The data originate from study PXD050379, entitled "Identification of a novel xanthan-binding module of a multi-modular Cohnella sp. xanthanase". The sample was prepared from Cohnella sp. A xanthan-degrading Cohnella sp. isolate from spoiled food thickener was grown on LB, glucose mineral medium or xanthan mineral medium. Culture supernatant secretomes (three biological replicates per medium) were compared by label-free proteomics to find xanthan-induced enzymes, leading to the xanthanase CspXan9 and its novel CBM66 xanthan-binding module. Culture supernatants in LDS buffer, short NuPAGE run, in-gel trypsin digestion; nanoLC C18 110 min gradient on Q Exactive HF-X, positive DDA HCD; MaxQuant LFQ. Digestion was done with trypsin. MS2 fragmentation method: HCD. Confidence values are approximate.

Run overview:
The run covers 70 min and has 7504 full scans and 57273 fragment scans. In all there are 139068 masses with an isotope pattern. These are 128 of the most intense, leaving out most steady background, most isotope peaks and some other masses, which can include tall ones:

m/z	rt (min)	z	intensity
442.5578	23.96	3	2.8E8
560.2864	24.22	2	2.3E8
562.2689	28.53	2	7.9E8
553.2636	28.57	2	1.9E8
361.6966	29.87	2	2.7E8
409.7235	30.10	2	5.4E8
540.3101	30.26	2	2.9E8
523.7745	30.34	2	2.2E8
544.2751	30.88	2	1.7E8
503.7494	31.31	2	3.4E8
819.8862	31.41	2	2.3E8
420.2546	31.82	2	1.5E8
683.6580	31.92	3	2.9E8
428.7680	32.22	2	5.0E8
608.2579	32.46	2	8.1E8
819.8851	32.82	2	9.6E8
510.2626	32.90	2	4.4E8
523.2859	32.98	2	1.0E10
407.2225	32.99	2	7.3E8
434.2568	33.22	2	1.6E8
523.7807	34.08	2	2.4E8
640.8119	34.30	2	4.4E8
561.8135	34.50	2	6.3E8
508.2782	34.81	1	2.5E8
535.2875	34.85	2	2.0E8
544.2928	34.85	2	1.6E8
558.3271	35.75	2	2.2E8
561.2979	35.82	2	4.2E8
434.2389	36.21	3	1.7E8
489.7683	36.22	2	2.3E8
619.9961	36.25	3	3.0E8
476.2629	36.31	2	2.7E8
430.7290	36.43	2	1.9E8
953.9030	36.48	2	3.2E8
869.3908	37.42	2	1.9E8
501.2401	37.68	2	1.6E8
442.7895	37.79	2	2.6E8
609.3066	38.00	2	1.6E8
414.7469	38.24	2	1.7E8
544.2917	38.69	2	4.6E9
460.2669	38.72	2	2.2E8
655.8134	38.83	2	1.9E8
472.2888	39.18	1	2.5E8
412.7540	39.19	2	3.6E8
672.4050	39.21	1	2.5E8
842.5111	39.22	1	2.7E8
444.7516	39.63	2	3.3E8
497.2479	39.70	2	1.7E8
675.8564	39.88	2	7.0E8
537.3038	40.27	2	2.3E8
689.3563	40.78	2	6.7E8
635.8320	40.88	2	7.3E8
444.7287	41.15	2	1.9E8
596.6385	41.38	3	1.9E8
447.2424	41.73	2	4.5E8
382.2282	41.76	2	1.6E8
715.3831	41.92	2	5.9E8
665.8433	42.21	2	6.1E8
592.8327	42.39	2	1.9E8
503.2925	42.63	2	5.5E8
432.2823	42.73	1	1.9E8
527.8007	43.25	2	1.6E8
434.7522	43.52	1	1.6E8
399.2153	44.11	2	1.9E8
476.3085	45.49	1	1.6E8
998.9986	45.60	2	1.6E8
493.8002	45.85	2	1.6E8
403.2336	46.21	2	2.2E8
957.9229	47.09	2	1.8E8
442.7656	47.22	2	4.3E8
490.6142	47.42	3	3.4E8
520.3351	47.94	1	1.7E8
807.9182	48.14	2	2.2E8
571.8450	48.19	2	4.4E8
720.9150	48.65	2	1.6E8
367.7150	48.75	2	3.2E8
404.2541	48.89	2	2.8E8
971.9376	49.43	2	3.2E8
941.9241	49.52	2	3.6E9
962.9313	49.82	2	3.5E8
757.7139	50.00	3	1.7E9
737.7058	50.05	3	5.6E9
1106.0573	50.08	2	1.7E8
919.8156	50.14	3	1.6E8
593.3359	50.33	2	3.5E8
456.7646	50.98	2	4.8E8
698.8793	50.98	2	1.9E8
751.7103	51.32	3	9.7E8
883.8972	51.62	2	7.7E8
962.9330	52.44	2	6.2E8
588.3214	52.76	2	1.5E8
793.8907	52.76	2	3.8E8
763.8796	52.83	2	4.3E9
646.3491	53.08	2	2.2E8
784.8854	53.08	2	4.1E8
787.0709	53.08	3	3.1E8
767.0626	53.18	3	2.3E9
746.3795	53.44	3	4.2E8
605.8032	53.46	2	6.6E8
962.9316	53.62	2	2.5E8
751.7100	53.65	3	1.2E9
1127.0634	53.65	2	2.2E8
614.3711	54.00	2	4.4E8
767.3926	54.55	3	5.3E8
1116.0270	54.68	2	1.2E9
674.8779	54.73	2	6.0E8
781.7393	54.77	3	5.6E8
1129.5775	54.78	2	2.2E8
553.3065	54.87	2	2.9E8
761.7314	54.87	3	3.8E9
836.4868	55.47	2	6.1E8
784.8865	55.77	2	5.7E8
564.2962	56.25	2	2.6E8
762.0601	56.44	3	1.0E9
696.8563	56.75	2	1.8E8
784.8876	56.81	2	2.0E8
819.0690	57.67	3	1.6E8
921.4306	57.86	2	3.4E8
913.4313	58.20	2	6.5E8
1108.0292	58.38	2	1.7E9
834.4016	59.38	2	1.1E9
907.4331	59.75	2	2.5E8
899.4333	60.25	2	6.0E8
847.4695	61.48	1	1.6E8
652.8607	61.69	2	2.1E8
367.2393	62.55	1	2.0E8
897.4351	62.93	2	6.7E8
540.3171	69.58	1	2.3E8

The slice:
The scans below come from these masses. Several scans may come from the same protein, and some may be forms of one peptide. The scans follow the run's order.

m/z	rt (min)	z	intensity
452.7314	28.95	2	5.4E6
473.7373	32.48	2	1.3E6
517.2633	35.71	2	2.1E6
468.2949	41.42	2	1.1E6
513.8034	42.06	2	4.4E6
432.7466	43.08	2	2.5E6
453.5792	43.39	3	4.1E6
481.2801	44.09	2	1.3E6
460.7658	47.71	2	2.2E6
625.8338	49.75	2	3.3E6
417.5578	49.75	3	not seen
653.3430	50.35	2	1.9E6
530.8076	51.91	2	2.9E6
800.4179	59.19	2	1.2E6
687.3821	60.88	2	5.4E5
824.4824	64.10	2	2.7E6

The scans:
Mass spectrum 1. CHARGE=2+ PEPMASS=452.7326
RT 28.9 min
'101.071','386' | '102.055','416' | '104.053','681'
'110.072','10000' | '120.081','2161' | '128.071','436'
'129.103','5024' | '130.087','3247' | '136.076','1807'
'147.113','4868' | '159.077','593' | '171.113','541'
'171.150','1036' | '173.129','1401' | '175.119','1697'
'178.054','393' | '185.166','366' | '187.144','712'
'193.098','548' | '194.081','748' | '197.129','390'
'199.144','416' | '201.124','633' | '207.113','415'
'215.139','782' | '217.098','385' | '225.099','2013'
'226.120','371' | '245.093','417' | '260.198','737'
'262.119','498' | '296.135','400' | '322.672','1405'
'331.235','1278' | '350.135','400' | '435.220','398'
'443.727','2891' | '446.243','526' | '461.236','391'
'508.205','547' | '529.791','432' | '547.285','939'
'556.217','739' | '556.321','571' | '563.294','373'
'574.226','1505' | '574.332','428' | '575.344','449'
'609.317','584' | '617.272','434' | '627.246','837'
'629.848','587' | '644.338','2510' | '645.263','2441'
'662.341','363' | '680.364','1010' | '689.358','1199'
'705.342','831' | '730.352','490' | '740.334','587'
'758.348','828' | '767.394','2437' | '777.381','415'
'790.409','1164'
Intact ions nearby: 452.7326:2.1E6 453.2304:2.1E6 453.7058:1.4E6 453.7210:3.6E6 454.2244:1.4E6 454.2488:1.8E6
Possible sequences:
1. HSAYDALK, probability 0.99
Peaks accounted for: y1 at 147.11 | y2 at 260.20 | y3 at 331.24 | y6 at 680.36 | y7 at 767.39 | b2 at 225.10 | b3 at 296.14 | b5 at 574.23 | b6 at 645.26 | b7 at 758.35 | y1-H2O at 129.10 | y1-NH3 at 130.09 | b5-H2O at 556.22 | b7-H2O at 740.33 | a6 at 617.27 | a7 at 730.35 | prec-H2O^2 at 443.73 | int SA at 159.08 | int AYD at 350.14 | imm. H at 110.07 | imm. Y at 136.08

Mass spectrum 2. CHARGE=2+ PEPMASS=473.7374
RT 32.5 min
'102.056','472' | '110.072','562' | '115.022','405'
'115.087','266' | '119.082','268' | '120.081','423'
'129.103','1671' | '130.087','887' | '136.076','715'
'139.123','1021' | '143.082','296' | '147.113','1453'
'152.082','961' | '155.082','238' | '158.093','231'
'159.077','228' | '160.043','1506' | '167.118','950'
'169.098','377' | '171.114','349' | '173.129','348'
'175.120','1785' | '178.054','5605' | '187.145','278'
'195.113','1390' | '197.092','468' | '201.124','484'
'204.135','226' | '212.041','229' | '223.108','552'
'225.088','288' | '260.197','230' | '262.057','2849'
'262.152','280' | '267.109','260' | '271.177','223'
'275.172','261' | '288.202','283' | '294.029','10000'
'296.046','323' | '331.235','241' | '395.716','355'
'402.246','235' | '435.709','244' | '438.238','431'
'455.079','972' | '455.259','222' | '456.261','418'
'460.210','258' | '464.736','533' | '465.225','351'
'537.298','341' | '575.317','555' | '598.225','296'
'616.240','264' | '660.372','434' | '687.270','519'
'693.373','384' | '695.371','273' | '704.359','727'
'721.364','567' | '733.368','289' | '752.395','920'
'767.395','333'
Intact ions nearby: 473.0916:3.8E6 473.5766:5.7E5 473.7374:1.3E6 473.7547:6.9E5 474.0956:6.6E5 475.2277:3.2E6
Relative to scan 1, the neutral mass is about 42.01 Da heavier. Recurring here: that scan's y1, y2, y3 and y7. Moved by the same mass: that scan's b2 to 267.11, b5 to 616.24, b6 to 687.27.
Possible sequences:
1. [+42.0106]-HSAYDALK, probability 0.70
Peaks accounted for: y1 at 147.11 | y2 at 260.20 | y3 at 331.24 | y7 at 767.40 | b2 at 267.11 | b5 at 616.24 | b6 at 687.27 | y1-H2O at 129.10 | y1-NH3 at 130.09 | b5-H2O at 598.23 | a1 at 152.08 | prec-H2O^2 at 464.74 | prec-NH3^2 at 465.23 | imm. H at 110.07 | imm. Y at 136.08

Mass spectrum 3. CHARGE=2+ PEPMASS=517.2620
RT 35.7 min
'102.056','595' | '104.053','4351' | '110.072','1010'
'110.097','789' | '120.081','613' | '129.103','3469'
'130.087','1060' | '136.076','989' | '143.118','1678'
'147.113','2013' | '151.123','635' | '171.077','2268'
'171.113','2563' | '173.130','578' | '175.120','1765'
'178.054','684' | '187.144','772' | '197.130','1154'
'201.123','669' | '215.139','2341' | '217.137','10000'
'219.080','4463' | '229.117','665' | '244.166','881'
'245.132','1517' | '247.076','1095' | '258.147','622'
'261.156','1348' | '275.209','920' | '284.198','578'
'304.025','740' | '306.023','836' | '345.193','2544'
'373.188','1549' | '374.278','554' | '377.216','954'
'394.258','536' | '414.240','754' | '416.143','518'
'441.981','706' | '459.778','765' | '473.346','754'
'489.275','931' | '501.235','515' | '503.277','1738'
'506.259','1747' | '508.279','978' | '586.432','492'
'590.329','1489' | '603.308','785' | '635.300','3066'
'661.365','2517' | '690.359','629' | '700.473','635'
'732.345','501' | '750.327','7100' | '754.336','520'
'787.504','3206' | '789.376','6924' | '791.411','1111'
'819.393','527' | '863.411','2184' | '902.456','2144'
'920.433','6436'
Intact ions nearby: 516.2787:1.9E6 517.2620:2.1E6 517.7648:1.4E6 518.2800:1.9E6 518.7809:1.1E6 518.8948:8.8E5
Possible sequences:
1. LGLDEETTR, probability 0.99
Peaks accounted for: y1 at 175.12 | y3 at 377.22 | y4 at 506.26 | y5 at 635.30 | y6 at 750.33 | y7 at 863.41 | y8 at 920.43 | b2 at 171.11 | b3 at 284.20 | a2 at 143.12 | imm. E at 102.06
Probable second peptide in the scan: DMSNLVVKK/2 at m/z 517.29, with y1 at 147.11 | b2 at 247.08 | y2 at 275.21 | y3 at 374.28 | y4 at 473.35 | y5 at 586.43 | y6 at 700.47 | y7 at 787.50

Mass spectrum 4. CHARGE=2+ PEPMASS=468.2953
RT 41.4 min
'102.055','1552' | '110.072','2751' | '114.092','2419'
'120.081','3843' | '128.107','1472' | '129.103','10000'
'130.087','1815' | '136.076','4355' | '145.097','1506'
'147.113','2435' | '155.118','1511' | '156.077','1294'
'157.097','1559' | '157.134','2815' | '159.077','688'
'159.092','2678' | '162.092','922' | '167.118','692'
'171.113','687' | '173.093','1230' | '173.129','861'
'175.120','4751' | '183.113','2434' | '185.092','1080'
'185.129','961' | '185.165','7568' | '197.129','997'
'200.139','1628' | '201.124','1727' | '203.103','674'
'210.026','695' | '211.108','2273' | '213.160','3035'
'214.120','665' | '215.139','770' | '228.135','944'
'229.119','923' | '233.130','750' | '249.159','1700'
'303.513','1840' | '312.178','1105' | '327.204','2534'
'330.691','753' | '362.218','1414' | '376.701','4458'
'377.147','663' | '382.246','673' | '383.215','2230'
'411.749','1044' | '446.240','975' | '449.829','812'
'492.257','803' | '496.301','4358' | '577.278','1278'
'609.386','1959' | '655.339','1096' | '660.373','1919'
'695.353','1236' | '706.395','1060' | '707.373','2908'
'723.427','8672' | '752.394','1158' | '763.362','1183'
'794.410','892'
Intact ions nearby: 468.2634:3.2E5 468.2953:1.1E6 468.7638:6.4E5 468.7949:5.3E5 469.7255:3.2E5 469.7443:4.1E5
Possible sequences:
1. LVNILAHR, probability 0.99
Peaks accounted for: y1 at 175.12 | y2 at 312.18 | y3 at 383.22 | y4 at 496.30 | y5 at 609.39 | y6 at 723.43 | y6^2 at 362.22 | y7^2 at 411.75 | b2 at 213.16 | b3 at 327.20 | y6-NH3 at 706.40 | a2 at 185.17 | imm. H at 110.07

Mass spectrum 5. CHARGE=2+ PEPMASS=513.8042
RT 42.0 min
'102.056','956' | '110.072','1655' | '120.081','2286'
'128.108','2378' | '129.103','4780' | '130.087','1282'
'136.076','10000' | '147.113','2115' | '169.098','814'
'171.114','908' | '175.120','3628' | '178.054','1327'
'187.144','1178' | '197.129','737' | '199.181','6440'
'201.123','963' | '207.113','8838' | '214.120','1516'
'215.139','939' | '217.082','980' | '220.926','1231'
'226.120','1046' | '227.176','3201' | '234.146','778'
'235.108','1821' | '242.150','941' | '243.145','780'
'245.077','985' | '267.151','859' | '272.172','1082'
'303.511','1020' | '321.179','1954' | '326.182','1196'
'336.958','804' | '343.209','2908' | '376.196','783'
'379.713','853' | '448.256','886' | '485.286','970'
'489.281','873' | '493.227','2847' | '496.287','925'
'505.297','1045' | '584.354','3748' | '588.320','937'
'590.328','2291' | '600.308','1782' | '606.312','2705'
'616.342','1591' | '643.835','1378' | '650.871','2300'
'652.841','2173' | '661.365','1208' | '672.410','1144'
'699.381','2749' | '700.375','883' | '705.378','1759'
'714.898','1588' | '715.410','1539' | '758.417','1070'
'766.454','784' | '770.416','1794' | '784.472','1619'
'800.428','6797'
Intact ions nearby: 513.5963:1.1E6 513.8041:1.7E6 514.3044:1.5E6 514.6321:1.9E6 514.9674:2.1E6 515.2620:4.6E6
Possible sequences:
1. LLTDAGIPAR, probability 0.85
Peaks accounted for: y1 at 175.12 | y3 at 343.21 | y6 at 584.35 | y7 at 699.38 | y8 at 800.43 | b2 at 227.18 | y3-NH3 at 326.18 | y5-NH3 at 496.29 | y9-H2O^2 at 448.26 | a2 at 199.18 | int AGI at 242.15

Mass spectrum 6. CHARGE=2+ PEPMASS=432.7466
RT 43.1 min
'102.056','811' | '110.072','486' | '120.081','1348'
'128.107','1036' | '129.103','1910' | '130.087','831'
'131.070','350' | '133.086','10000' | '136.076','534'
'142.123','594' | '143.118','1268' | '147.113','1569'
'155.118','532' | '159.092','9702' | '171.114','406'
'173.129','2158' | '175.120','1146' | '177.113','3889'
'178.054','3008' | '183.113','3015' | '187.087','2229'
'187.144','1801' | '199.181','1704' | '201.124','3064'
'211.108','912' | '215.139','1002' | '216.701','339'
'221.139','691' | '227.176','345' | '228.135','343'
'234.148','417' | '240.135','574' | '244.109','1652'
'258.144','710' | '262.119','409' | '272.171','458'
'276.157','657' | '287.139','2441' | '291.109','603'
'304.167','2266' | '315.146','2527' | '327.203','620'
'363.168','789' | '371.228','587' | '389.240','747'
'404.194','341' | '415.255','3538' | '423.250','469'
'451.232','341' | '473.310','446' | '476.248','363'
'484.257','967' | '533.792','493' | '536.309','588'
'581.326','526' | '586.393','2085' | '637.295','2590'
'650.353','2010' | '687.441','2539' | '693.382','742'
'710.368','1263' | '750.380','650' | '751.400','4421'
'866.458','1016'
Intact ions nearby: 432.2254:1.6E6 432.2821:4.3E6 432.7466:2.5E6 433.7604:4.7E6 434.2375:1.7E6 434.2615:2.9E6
Possible sequences:
1. ITNFLEK, probability 0.99
Peaks accounted for: y1 at 147.11 | y2 at 276.16 | y3 at 389.24 | y4 at 536.31 | y5 at 650.35 | y6 at 751.40 | b2 at 215.14 | b4 at 476.25 | y1-H2O at 129.10 | y1-NH3 at 130.09 | y2-H2O at 258.14 | y3-H2O at 371.23 | a2 at 187.14 | imm. E at 102.06 | imm. F at 120.08

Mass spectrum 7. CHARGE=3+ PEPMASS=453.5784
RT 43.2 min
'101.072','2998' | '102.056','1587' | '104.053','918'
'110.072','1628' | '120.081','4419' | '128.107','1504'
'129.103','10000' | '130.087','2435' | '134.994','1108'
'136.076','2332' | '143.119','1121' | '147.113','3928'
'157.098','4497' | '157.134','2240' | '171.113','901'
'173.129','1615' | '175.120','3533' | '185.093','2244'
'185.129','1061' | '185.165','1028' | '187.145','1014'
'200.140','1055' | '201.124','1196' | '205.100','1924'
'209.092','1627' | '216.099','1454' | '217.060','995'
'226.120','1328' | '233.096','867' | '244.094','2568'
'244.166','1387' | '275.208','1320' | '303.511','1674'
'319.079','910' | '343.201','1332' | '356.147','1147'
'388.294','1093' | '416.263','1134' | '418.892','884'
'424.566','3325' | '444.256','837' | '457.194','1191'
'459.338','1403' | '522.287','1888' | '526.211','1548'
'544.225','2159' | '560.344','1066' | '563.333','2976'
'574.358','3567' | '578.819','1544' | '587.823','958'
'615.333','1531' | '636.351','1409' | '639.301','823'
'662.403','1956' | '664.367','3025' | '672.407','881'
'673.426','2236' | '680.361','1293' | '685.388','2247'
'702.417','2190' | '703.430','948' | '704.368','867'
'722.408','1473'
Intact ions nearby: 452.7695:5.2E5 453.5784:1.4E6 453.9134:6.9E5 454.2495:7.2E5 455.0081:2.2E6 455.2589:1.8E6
Possible sequences:
1. [+26.0157]-SAEETLQDALKK, probability 0.85
Peaks accounted for: y1 at 147.11 | y2 at 275.21 | y3 at 388.29 | y5 at 574.36 | y6 at 702.42 | y10^2 at 587.82 | b2 at 185.09 | b5 at 544.23 | y1-H2O at 129.10 | y1-NH3 at 130.09 | y6-NH3 at 685.39 | y6-NH3^2 at 343.20 | y10-H2O^2 at 578.82 | b5-H2O at 526.21 | b6-H2O at 639.30 | a2 at 157.10 | imm. Q at 101.07 | imm. E at 102.06

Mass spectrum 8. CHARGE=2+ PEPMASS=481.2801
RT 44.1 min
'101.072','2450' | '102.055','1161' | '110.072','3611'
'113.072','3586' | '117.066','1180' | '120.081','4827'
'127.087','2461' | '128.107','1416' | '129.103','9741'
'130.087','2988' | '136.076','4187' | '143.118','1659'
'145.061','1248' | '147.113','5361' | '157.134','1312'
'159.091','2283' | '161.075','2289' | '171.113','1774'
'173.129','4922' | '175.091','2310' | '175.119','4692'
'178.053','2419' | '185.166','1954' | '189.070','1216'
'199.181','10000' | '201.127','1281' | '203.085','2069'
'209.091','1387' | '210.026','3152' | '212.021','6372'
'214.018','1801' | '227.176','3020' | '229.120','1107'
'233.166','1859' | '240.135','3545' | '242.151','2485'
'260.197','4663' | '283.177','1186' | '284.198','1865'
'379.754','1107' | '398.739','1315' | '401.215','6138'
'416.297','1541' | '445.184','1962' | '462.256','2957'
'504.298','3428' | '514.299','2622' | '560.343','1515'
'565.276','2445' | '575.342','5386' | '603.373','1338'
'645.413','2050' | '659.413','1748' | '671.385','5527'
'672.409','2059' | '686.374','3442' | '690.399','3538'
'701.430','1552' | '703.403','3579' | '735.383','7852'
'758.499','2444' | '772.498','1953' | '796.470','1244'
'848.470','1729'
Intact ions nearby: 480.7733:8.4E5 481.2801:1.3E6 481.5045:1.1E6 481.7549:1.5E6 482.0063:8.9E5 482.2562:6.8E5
Possible sequences:
1. GSLQISDLK isolated at M+1, probability 0.90
Peaks accounted for: y1 at 147.11 | y2 at 260.20 | y4 at 462.26 | y5 at 575.34 | y6 at 703.40 | b2 at 145.06 | y1-H2O at 129.10 | y1-NH3 at 130.09 | y6-NH3 at 686.37 | b3-H2O at 240.14 | a2 at 117.07 | imm. Q at 101.07

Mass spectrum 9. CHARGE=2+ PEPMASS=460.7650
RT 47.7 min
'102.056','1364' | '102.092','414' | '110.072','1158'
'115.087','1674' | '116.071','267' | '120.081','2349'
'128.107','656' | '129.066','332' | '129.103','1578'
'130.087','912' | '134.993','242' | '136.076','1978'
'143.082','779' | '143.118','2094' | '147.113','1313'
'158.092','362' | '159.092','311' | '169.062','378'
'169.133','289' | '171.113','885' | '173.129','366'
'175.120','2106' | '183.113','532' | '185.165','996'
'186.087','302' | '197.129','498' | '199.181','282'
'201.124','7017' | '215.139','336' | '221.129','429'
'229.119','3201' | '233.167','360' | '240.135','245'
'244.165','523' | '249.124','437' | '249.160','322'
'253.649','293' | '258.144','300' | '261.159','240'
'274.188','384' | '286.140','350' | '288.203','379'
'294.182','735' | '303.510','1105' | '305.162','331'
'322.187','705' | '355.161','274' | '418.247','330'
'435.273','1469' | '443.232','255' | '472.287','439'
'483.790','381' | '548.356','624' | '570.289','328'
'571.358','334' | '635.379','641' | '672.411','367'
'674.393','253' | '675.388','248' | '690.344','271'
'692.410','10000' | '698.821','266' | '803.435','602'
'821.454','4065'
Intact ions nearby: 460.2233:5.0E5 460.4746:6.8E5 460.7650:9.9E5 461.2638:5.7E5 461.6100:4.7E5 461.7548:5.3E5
Possible sequences:
1. VEGSILFR, probability 0.99
Peaks accounted for: y1 at 175.12 | y2 at 322.19 | y3 at 435.27 | y4 at 548.36 | y6 at 692.41 | y7 at 821.45 | b2 at 229.12 | b3 at 286.14 | y1-NH3 at 158.09 | y2-NH3 at 305.16 | y3-NH3 at 418.25 | y6-H2O at 674.39 | y6-NH3 at 675.39 | y7-H2O at 803.44 | b4-H2O at 355.16 | a2 at 201.12 | a3 at 258.14 | int LF-CO at 233.17 | int LF at 261.16 | imm. E at 102.06 | imm. F at 120.08

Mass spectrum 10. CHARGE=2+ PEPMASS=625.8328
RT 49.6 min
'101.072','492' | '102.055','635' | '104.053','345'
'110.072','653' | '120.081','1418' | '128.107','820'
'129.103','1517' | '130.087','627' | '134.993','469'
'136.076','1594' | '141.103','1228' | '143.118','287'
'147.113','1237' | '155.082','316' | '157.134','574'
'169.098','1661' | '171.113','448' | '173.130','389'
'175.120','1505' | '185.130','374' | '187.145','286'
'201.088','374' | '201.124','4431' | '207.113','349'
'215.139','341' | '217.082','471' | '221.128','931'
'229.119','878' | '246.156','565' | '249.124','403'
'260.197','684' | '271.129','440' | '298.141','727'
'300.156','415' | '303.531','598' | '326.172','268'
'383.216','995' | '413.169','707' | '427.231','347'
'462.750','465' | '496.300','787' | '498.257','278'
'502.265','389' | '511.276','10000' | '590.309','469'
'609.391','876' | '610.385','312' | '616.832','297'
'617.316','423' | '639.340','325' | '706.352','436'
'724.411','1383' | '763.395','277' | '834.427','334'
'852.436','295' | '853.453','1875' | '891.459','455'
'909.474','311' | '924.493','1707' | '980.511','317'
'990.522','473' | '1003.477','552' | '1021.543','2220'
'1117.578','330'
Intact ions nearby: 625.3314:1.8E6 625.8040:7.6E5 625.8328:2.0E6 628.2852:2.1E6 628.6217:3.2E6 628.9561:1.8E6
Possible sequences:
1. DLPAEDLLHAR isolated at M+1, probability 0.99
Peaks accounted for: y1 at 175.12 | y2 at 246.16 | y3 at 383.22 | y4 at 496.30 | y6 at 724.41 | y7 at 853.45 | y7^2 at 427.23 | y8 at 924.49 | y8^2 at 462.75 | y9 at 1021.54 | y9^2 at 511.28 | b2 at 229.12 | b3 at 326.17 | a2 at 201.12 | int PA-CO at 141.10 | int PA at 169.10 | int AE at 201.09 | int PAE at 298.14 | int PAED at 413.17 | int PAEDLL at 639.34 | imm. E at 102.06 | imm. H at 110.07

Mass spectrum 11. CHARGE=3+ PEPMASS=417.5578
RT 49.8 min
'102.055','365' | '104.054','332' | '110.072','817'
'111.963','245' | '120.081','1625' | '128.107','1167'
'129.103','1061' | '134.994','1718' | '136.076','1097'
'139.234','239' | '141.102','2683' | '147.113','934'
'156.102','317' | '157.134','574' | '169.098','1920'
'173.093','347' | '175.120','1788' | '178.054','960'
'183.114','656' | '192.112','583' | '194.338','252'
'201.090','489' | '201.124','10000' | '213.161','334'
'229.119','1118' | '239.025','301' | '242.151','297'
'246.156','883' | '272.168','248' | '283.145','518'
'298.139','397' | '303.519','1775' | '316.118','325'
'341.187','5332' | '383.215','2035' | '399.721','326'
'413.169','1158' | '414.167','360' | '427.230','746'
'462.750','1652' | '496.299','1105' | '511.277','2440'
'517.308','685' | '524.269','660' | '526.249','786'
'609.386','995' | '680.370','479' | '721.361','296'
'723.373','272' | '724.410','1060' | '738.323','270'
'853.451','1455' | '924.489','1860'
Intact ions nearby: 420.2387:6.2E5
Possible sequences:
1. DLPAEDLLHAR isolated at M+1, probability 0.99
Peaks accounted for: y1 at 175.12 | y2 at 246.16 | y3 at 383.22 | y3^2 at 192.11 | y4 at 496.30 | y5 at 609.39 | y6 at 724.41 | y7 at 853.45 | y7^2 at 427.23 | y8 at 924.49 | y8^2 at 462.75 | y9^2 at 511.28 | y9^3 at 341.19 | b2 at 229.12 | b5 at 526.25 | a2 at 201.12 | int PA-CO at 141.10 | int PA at 169.10 | int PAE at 298.14 | int PAED at 413.17 | imm. E at 102.06 | imm. H at 110.07

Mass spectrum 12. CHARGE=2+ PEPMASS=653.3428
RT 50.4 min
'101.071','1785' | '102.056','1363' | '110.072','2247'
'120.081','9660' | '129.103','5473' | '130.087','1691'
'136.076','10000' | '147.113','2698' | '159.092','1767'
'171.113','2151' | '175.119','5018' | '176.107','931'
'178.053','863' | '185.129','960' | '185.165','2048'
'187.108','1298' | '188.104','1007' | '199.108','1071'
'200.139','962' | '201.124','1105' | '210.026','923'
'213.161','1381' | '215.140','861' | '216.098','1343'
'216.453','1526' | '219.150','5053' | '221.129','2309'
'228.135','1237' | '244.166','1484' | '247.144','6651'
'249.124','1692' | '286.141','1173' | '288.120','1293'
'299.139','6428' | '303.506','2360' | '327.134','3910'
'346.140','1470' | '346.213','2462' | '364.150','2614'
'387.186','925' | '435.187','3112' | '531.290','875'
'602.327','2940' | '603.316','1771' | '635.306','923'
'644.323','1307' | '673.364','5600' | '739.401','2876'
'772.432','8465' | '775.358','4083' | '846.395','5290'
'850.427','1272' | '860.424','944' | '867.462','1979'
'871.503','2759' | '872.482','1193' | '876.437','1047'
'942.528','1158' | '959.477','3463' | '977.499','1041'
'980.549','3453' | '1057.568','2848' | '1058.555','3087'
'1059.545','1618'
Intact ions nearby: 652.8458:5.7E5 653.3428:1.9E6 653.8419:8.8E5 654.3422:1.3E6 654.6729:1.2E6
Possible sequences:
1. FTDAVVAALNER, probability 0.99
Peaks accounted for: y1 at 175.12 | y4 at 531.29 | y5 at 602.33 | y6 at 673.36 | y7 at 772.43 | y8 at 871.50 | y10 at 1057.57 | b2 at 249.12 | b3 at 364.15 | b4 at 435.19 | b3-H2O at 346.14 | a2 at 221.13 | int DAV at 286.14 | int TDA at 288.12 | int TDAV at 387.19 | imm. E at 102.06 | imm. F at 120.08

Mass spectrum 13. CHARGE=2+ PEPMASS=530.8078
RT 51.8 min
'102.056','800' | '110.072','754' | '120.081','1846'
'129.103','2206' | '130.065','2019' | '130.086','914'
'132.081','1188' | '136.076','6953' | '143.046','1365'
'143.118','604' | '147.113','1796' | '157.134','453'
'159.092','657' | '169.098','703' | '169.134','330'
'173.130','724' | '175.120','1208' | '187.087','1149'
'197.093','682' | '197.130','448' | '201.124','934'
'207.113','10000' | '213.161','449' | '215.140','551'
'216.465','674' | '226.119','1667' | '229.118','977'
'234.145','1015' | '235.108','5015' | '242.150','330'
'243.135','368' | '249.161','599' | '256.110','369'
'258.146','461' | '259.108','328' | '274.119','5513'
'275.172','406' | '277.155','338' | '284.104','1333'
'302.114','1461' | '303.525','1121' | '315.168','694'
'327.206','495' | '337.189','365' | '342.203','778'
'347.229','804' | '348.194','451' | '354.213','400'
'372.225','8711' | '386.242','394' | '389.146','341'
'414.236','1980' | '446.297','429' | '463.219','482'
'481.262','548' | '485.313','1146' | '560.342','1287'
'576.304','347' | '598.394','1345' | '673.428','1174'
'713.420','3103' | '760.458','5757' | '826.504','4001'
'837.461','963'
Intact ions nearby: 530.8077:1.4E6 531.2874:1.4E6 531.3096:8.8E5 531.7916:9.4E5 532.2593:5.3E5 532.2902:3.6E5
Possible sequences:
1. AYLDLLPQK, probability 0.99
Peaks accounted for: y1 at 147.11 | y2 at 275.17 | y3 at 372.23 | y4 at 485.31 | y5 at 598.39 | y6 at 713.42 | y7 at 826.50 | b2 at 235.11 | b3 at 348.19 | b4 at 463.22 | b5 at 576.30 | y1-H2O at 129.10 | y1-NH3 at 130.09 | y2-NH3 at 258.15 | y3-H2O at 354.21 | a2 at 207.11 | int LD-CO at 201.12 | int PQ at 226.12 | int LD at 229.12 | int YL-CO at 249.16 | int YL at 277.16 | int LDL at 342.20 | imm. Y at 136.08

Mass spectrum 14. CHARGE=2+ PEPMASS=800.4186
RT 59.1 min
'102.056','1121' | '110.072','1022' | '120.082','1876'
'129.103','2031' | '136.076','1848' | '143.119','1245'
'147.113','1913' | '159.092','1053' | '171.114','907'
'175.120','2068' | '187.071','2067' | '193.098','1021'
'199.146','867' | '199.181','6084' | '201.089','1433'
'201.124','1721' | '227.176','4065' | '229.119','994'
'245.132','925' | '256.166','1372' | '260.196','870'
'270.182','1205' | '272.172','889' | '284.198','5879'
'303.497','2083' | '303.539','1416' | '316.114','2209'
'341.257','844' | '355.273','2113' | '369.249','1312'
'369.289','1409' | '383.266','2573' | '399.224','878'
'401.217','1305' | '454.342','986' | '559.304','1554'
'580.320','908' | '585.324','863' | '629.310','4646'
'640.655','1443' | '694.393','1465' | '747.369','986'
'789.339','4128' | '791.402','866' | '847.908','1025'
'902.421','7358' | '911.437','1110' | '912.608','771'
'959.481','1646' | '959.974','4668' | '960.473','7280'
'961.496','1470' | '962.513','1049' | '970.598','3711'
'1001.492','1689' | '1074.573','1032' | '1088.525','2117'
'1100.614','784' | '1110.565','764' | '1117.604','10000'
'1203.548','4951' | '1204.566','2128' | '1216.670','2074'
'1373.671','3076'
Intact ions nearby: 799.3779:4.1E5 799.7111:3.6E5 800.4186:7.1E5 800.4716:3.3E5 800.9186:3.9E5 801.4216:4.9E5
Possible sequences:
1. LLGIDSVLC[+57.0215]PMPER, probability 0.99
Peaks accounted for: y1 at 175.12 | y3 at 401.22 | y5 at 629.31 | y6 at 789.34 | y7 at 902.42 | y8 at 1001.49 | y9 at 1088.53 | y10 at 1203.55 | y12 at 1373.67 | b2 at 227.18 | b3 at 284.20 | a2 at 199.18 | int LGID at 399.22 | imm. E at 102.06

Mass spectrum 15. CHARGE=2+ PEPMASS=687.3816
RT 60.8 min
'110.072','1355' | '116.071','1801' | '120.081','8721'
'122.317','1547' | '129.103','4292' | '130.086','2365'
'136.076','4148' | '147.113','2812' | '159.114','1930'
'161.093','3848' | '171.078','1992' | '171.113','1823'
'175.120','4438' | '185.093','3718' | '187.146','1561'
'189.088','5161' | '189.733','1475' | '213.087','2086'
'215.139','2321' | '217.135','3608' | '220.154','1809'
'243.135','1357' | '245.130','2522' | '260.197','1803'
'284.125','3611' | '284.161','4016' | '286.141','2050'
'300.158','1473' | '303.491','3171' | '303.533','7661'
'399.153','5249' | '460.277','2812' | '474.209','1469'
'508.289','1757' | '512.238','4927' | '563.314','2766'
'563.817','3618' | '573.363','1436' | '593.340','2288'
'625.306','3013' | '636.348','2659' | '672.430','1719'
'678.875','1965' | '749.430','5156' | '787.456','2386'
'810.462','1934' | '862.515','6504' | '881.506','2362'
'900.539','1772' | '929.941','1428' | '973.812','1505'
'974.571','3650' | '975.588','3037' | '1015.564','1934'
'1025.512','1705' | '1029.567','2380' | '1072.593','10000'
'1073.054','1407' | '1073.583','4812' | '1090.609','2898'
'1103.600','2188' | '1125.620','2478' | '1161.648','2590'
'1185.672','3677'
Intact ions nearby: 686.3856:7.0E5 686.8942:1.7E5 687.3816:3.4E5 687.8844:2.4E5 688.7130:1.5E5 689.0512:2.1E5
Possible sequences:
1. DPADLLIQGLYR, probability 0.90
Peaks accounted for: y1 at 175.12 | y4 at 508.29 | y5 at 636.35 | y6 at 749.43 | y7 at 862.52 | y8 at 975.59 | y9 at 1090.61 | y10 at 1161.65 | b2 at 213.09 | b3 at 284.13 | b4 at 399.15 | b5 at 512.24 | y9-NH3 at 1073.58 | a2 at 185.09 | prec-NH3^2 at 678.88 | int ADL at 300.16 | imm. Y at 136.08

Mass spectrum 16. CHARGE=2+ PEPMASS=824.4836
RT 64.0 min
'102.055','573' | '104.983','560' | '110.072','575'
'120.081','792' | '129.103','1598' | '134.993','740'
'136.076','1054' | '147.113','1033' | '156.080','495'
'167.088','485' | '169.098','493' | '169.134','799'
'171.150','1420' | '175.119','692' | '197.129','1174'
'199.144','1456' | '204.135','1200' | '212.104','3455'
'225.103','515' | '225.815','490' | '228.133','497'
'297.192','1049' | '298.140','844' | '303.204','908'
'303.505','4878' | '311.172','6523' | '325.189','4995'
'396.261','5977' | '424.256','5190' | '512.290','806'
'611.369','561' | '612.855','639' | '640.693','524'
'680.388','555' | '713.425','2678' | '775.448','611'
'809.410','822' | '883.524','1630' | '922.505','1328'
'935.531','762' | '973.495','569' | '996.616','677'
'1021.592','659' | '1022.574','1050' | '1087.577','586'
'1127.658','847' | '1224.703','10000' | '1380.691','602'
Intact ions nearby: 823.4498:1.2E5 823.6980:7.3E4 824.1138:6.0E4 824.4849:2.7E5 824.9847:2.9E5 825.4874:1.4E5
Possible sequences:
1. VPNIPMLGLPAEIVGK, probability 0.99
Peaks accounted for: y1 at 147.11 | y2 at 204.14 | y3 at 303.20 | y7 at 713.43 | y9 at 883.52 | y10 at 996.62 | y11 at 1127.66 | y12 at 1224.70 | y12^2 at 612.86 | b2 at 197.13 | b3 at 311.17 | b4 at 424.26 | b9 at 935.53 | y1-H2O at 129.10 | a2 at 169.13 | a4 at 396.26 | int PA at 169.10 | int PN at 212.10 | int NI at 228.13 | int PAE at 298.14 | int PNI at 325.19 | int PMLGL at 512.29 | imm. E at 102.06

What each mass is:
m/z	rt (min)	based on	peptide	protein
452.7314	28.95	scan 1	HSAYDALK	Transglutaminase domain-containing protein (A0ABT6TB90)
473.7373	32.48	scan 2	[+42.0106]-HSAYDALK (uncertain)	Transglutaminase domain-containing protein (A0ABT6TB90), if the peptide is right
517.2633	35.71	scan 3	LGLDEETTR	hprK
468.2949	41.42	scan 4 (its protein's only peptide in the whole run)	LVNILAHR	Putative glyoxalase superfamily protein PhnB (A0A3D9ITZ9) (rests on one peptide)
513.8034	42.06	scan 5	LLTDAGIPAR	Transglutaminase domain-containing protein (A0ABT6TB90)
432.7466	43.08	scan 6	ITNFLEK	hprK
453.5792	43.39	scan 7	[+26.0157]-SAEETLQDALKK	Lipoprotein (A0ABT6TSZ1)
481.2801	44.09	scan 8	GSLQISDLK isolated at M+1	Lipoprotein (A0ABT6TSZ1)
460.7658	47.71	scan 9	VEGSILFR	glgD
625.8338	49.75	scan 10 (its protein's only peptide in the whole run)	DLPAEDLLHAR isolated at M+1	ssuE (rests on one peptide)
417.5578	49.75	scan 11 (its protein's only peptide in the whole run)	DLPAEDLLHAR isolated at M+1	ssuE (rests on one peptide)
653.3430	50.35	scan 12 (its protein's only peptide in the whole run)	FTDAVVAALNER	ung (rests on one peptide)
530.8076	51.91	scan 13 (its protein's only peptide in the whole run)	AYLDLLPQK	ssuE (rests on one peptide)
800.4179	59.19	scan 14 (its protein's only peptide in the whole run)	LLGIDSVLC[+57.0215]PMPER	Oxidoreductase (A0ABT6TNM2) (rests on one peptide)
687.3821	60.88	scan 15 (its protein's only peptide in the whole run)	DPADLLIQGLYR	DUF3786 domain-containing protein (A0ABT6TGT5) (rests on one peptide)
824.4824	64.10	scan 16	VPNIPMLGLPAEIVGK	Lipoprotein (A0ABT6TSZ1)

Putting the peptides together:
- Scans 1 and 5: 2 peptides of Transglutaminase domain-containing protein (KB449_03985, A0ABT6TB90, Cohnella hashimotonis). These scans cover residues 165-172 and 188-197 of its 373 residues. Scan 2 may belong here too.
- Scans 3 and 6: 2 peptides of HPr kinase/phosphorylase (hprK, A0ABT6TPQ3, Cohnella hashimotonis). These scans cover residues 124-130 and 245-253 of its 310 residues.
- Scans 7, 8 and 16: 3 peptides of Lipoprotein (KB449_30615, A0ABT6TSZ1, Cohnella hashimotonis). These scans cover residues 28-39, 50-58 and 125-140 of its 358 residues.
- Scans 10, 11 and 13: 2 peptides of NADPH-dependent FMN reductase (ssuE, A0ABT6TD39, Cohnella hashimotonis). These scans cover residues 42-52 and 88-96 of its 183 residues.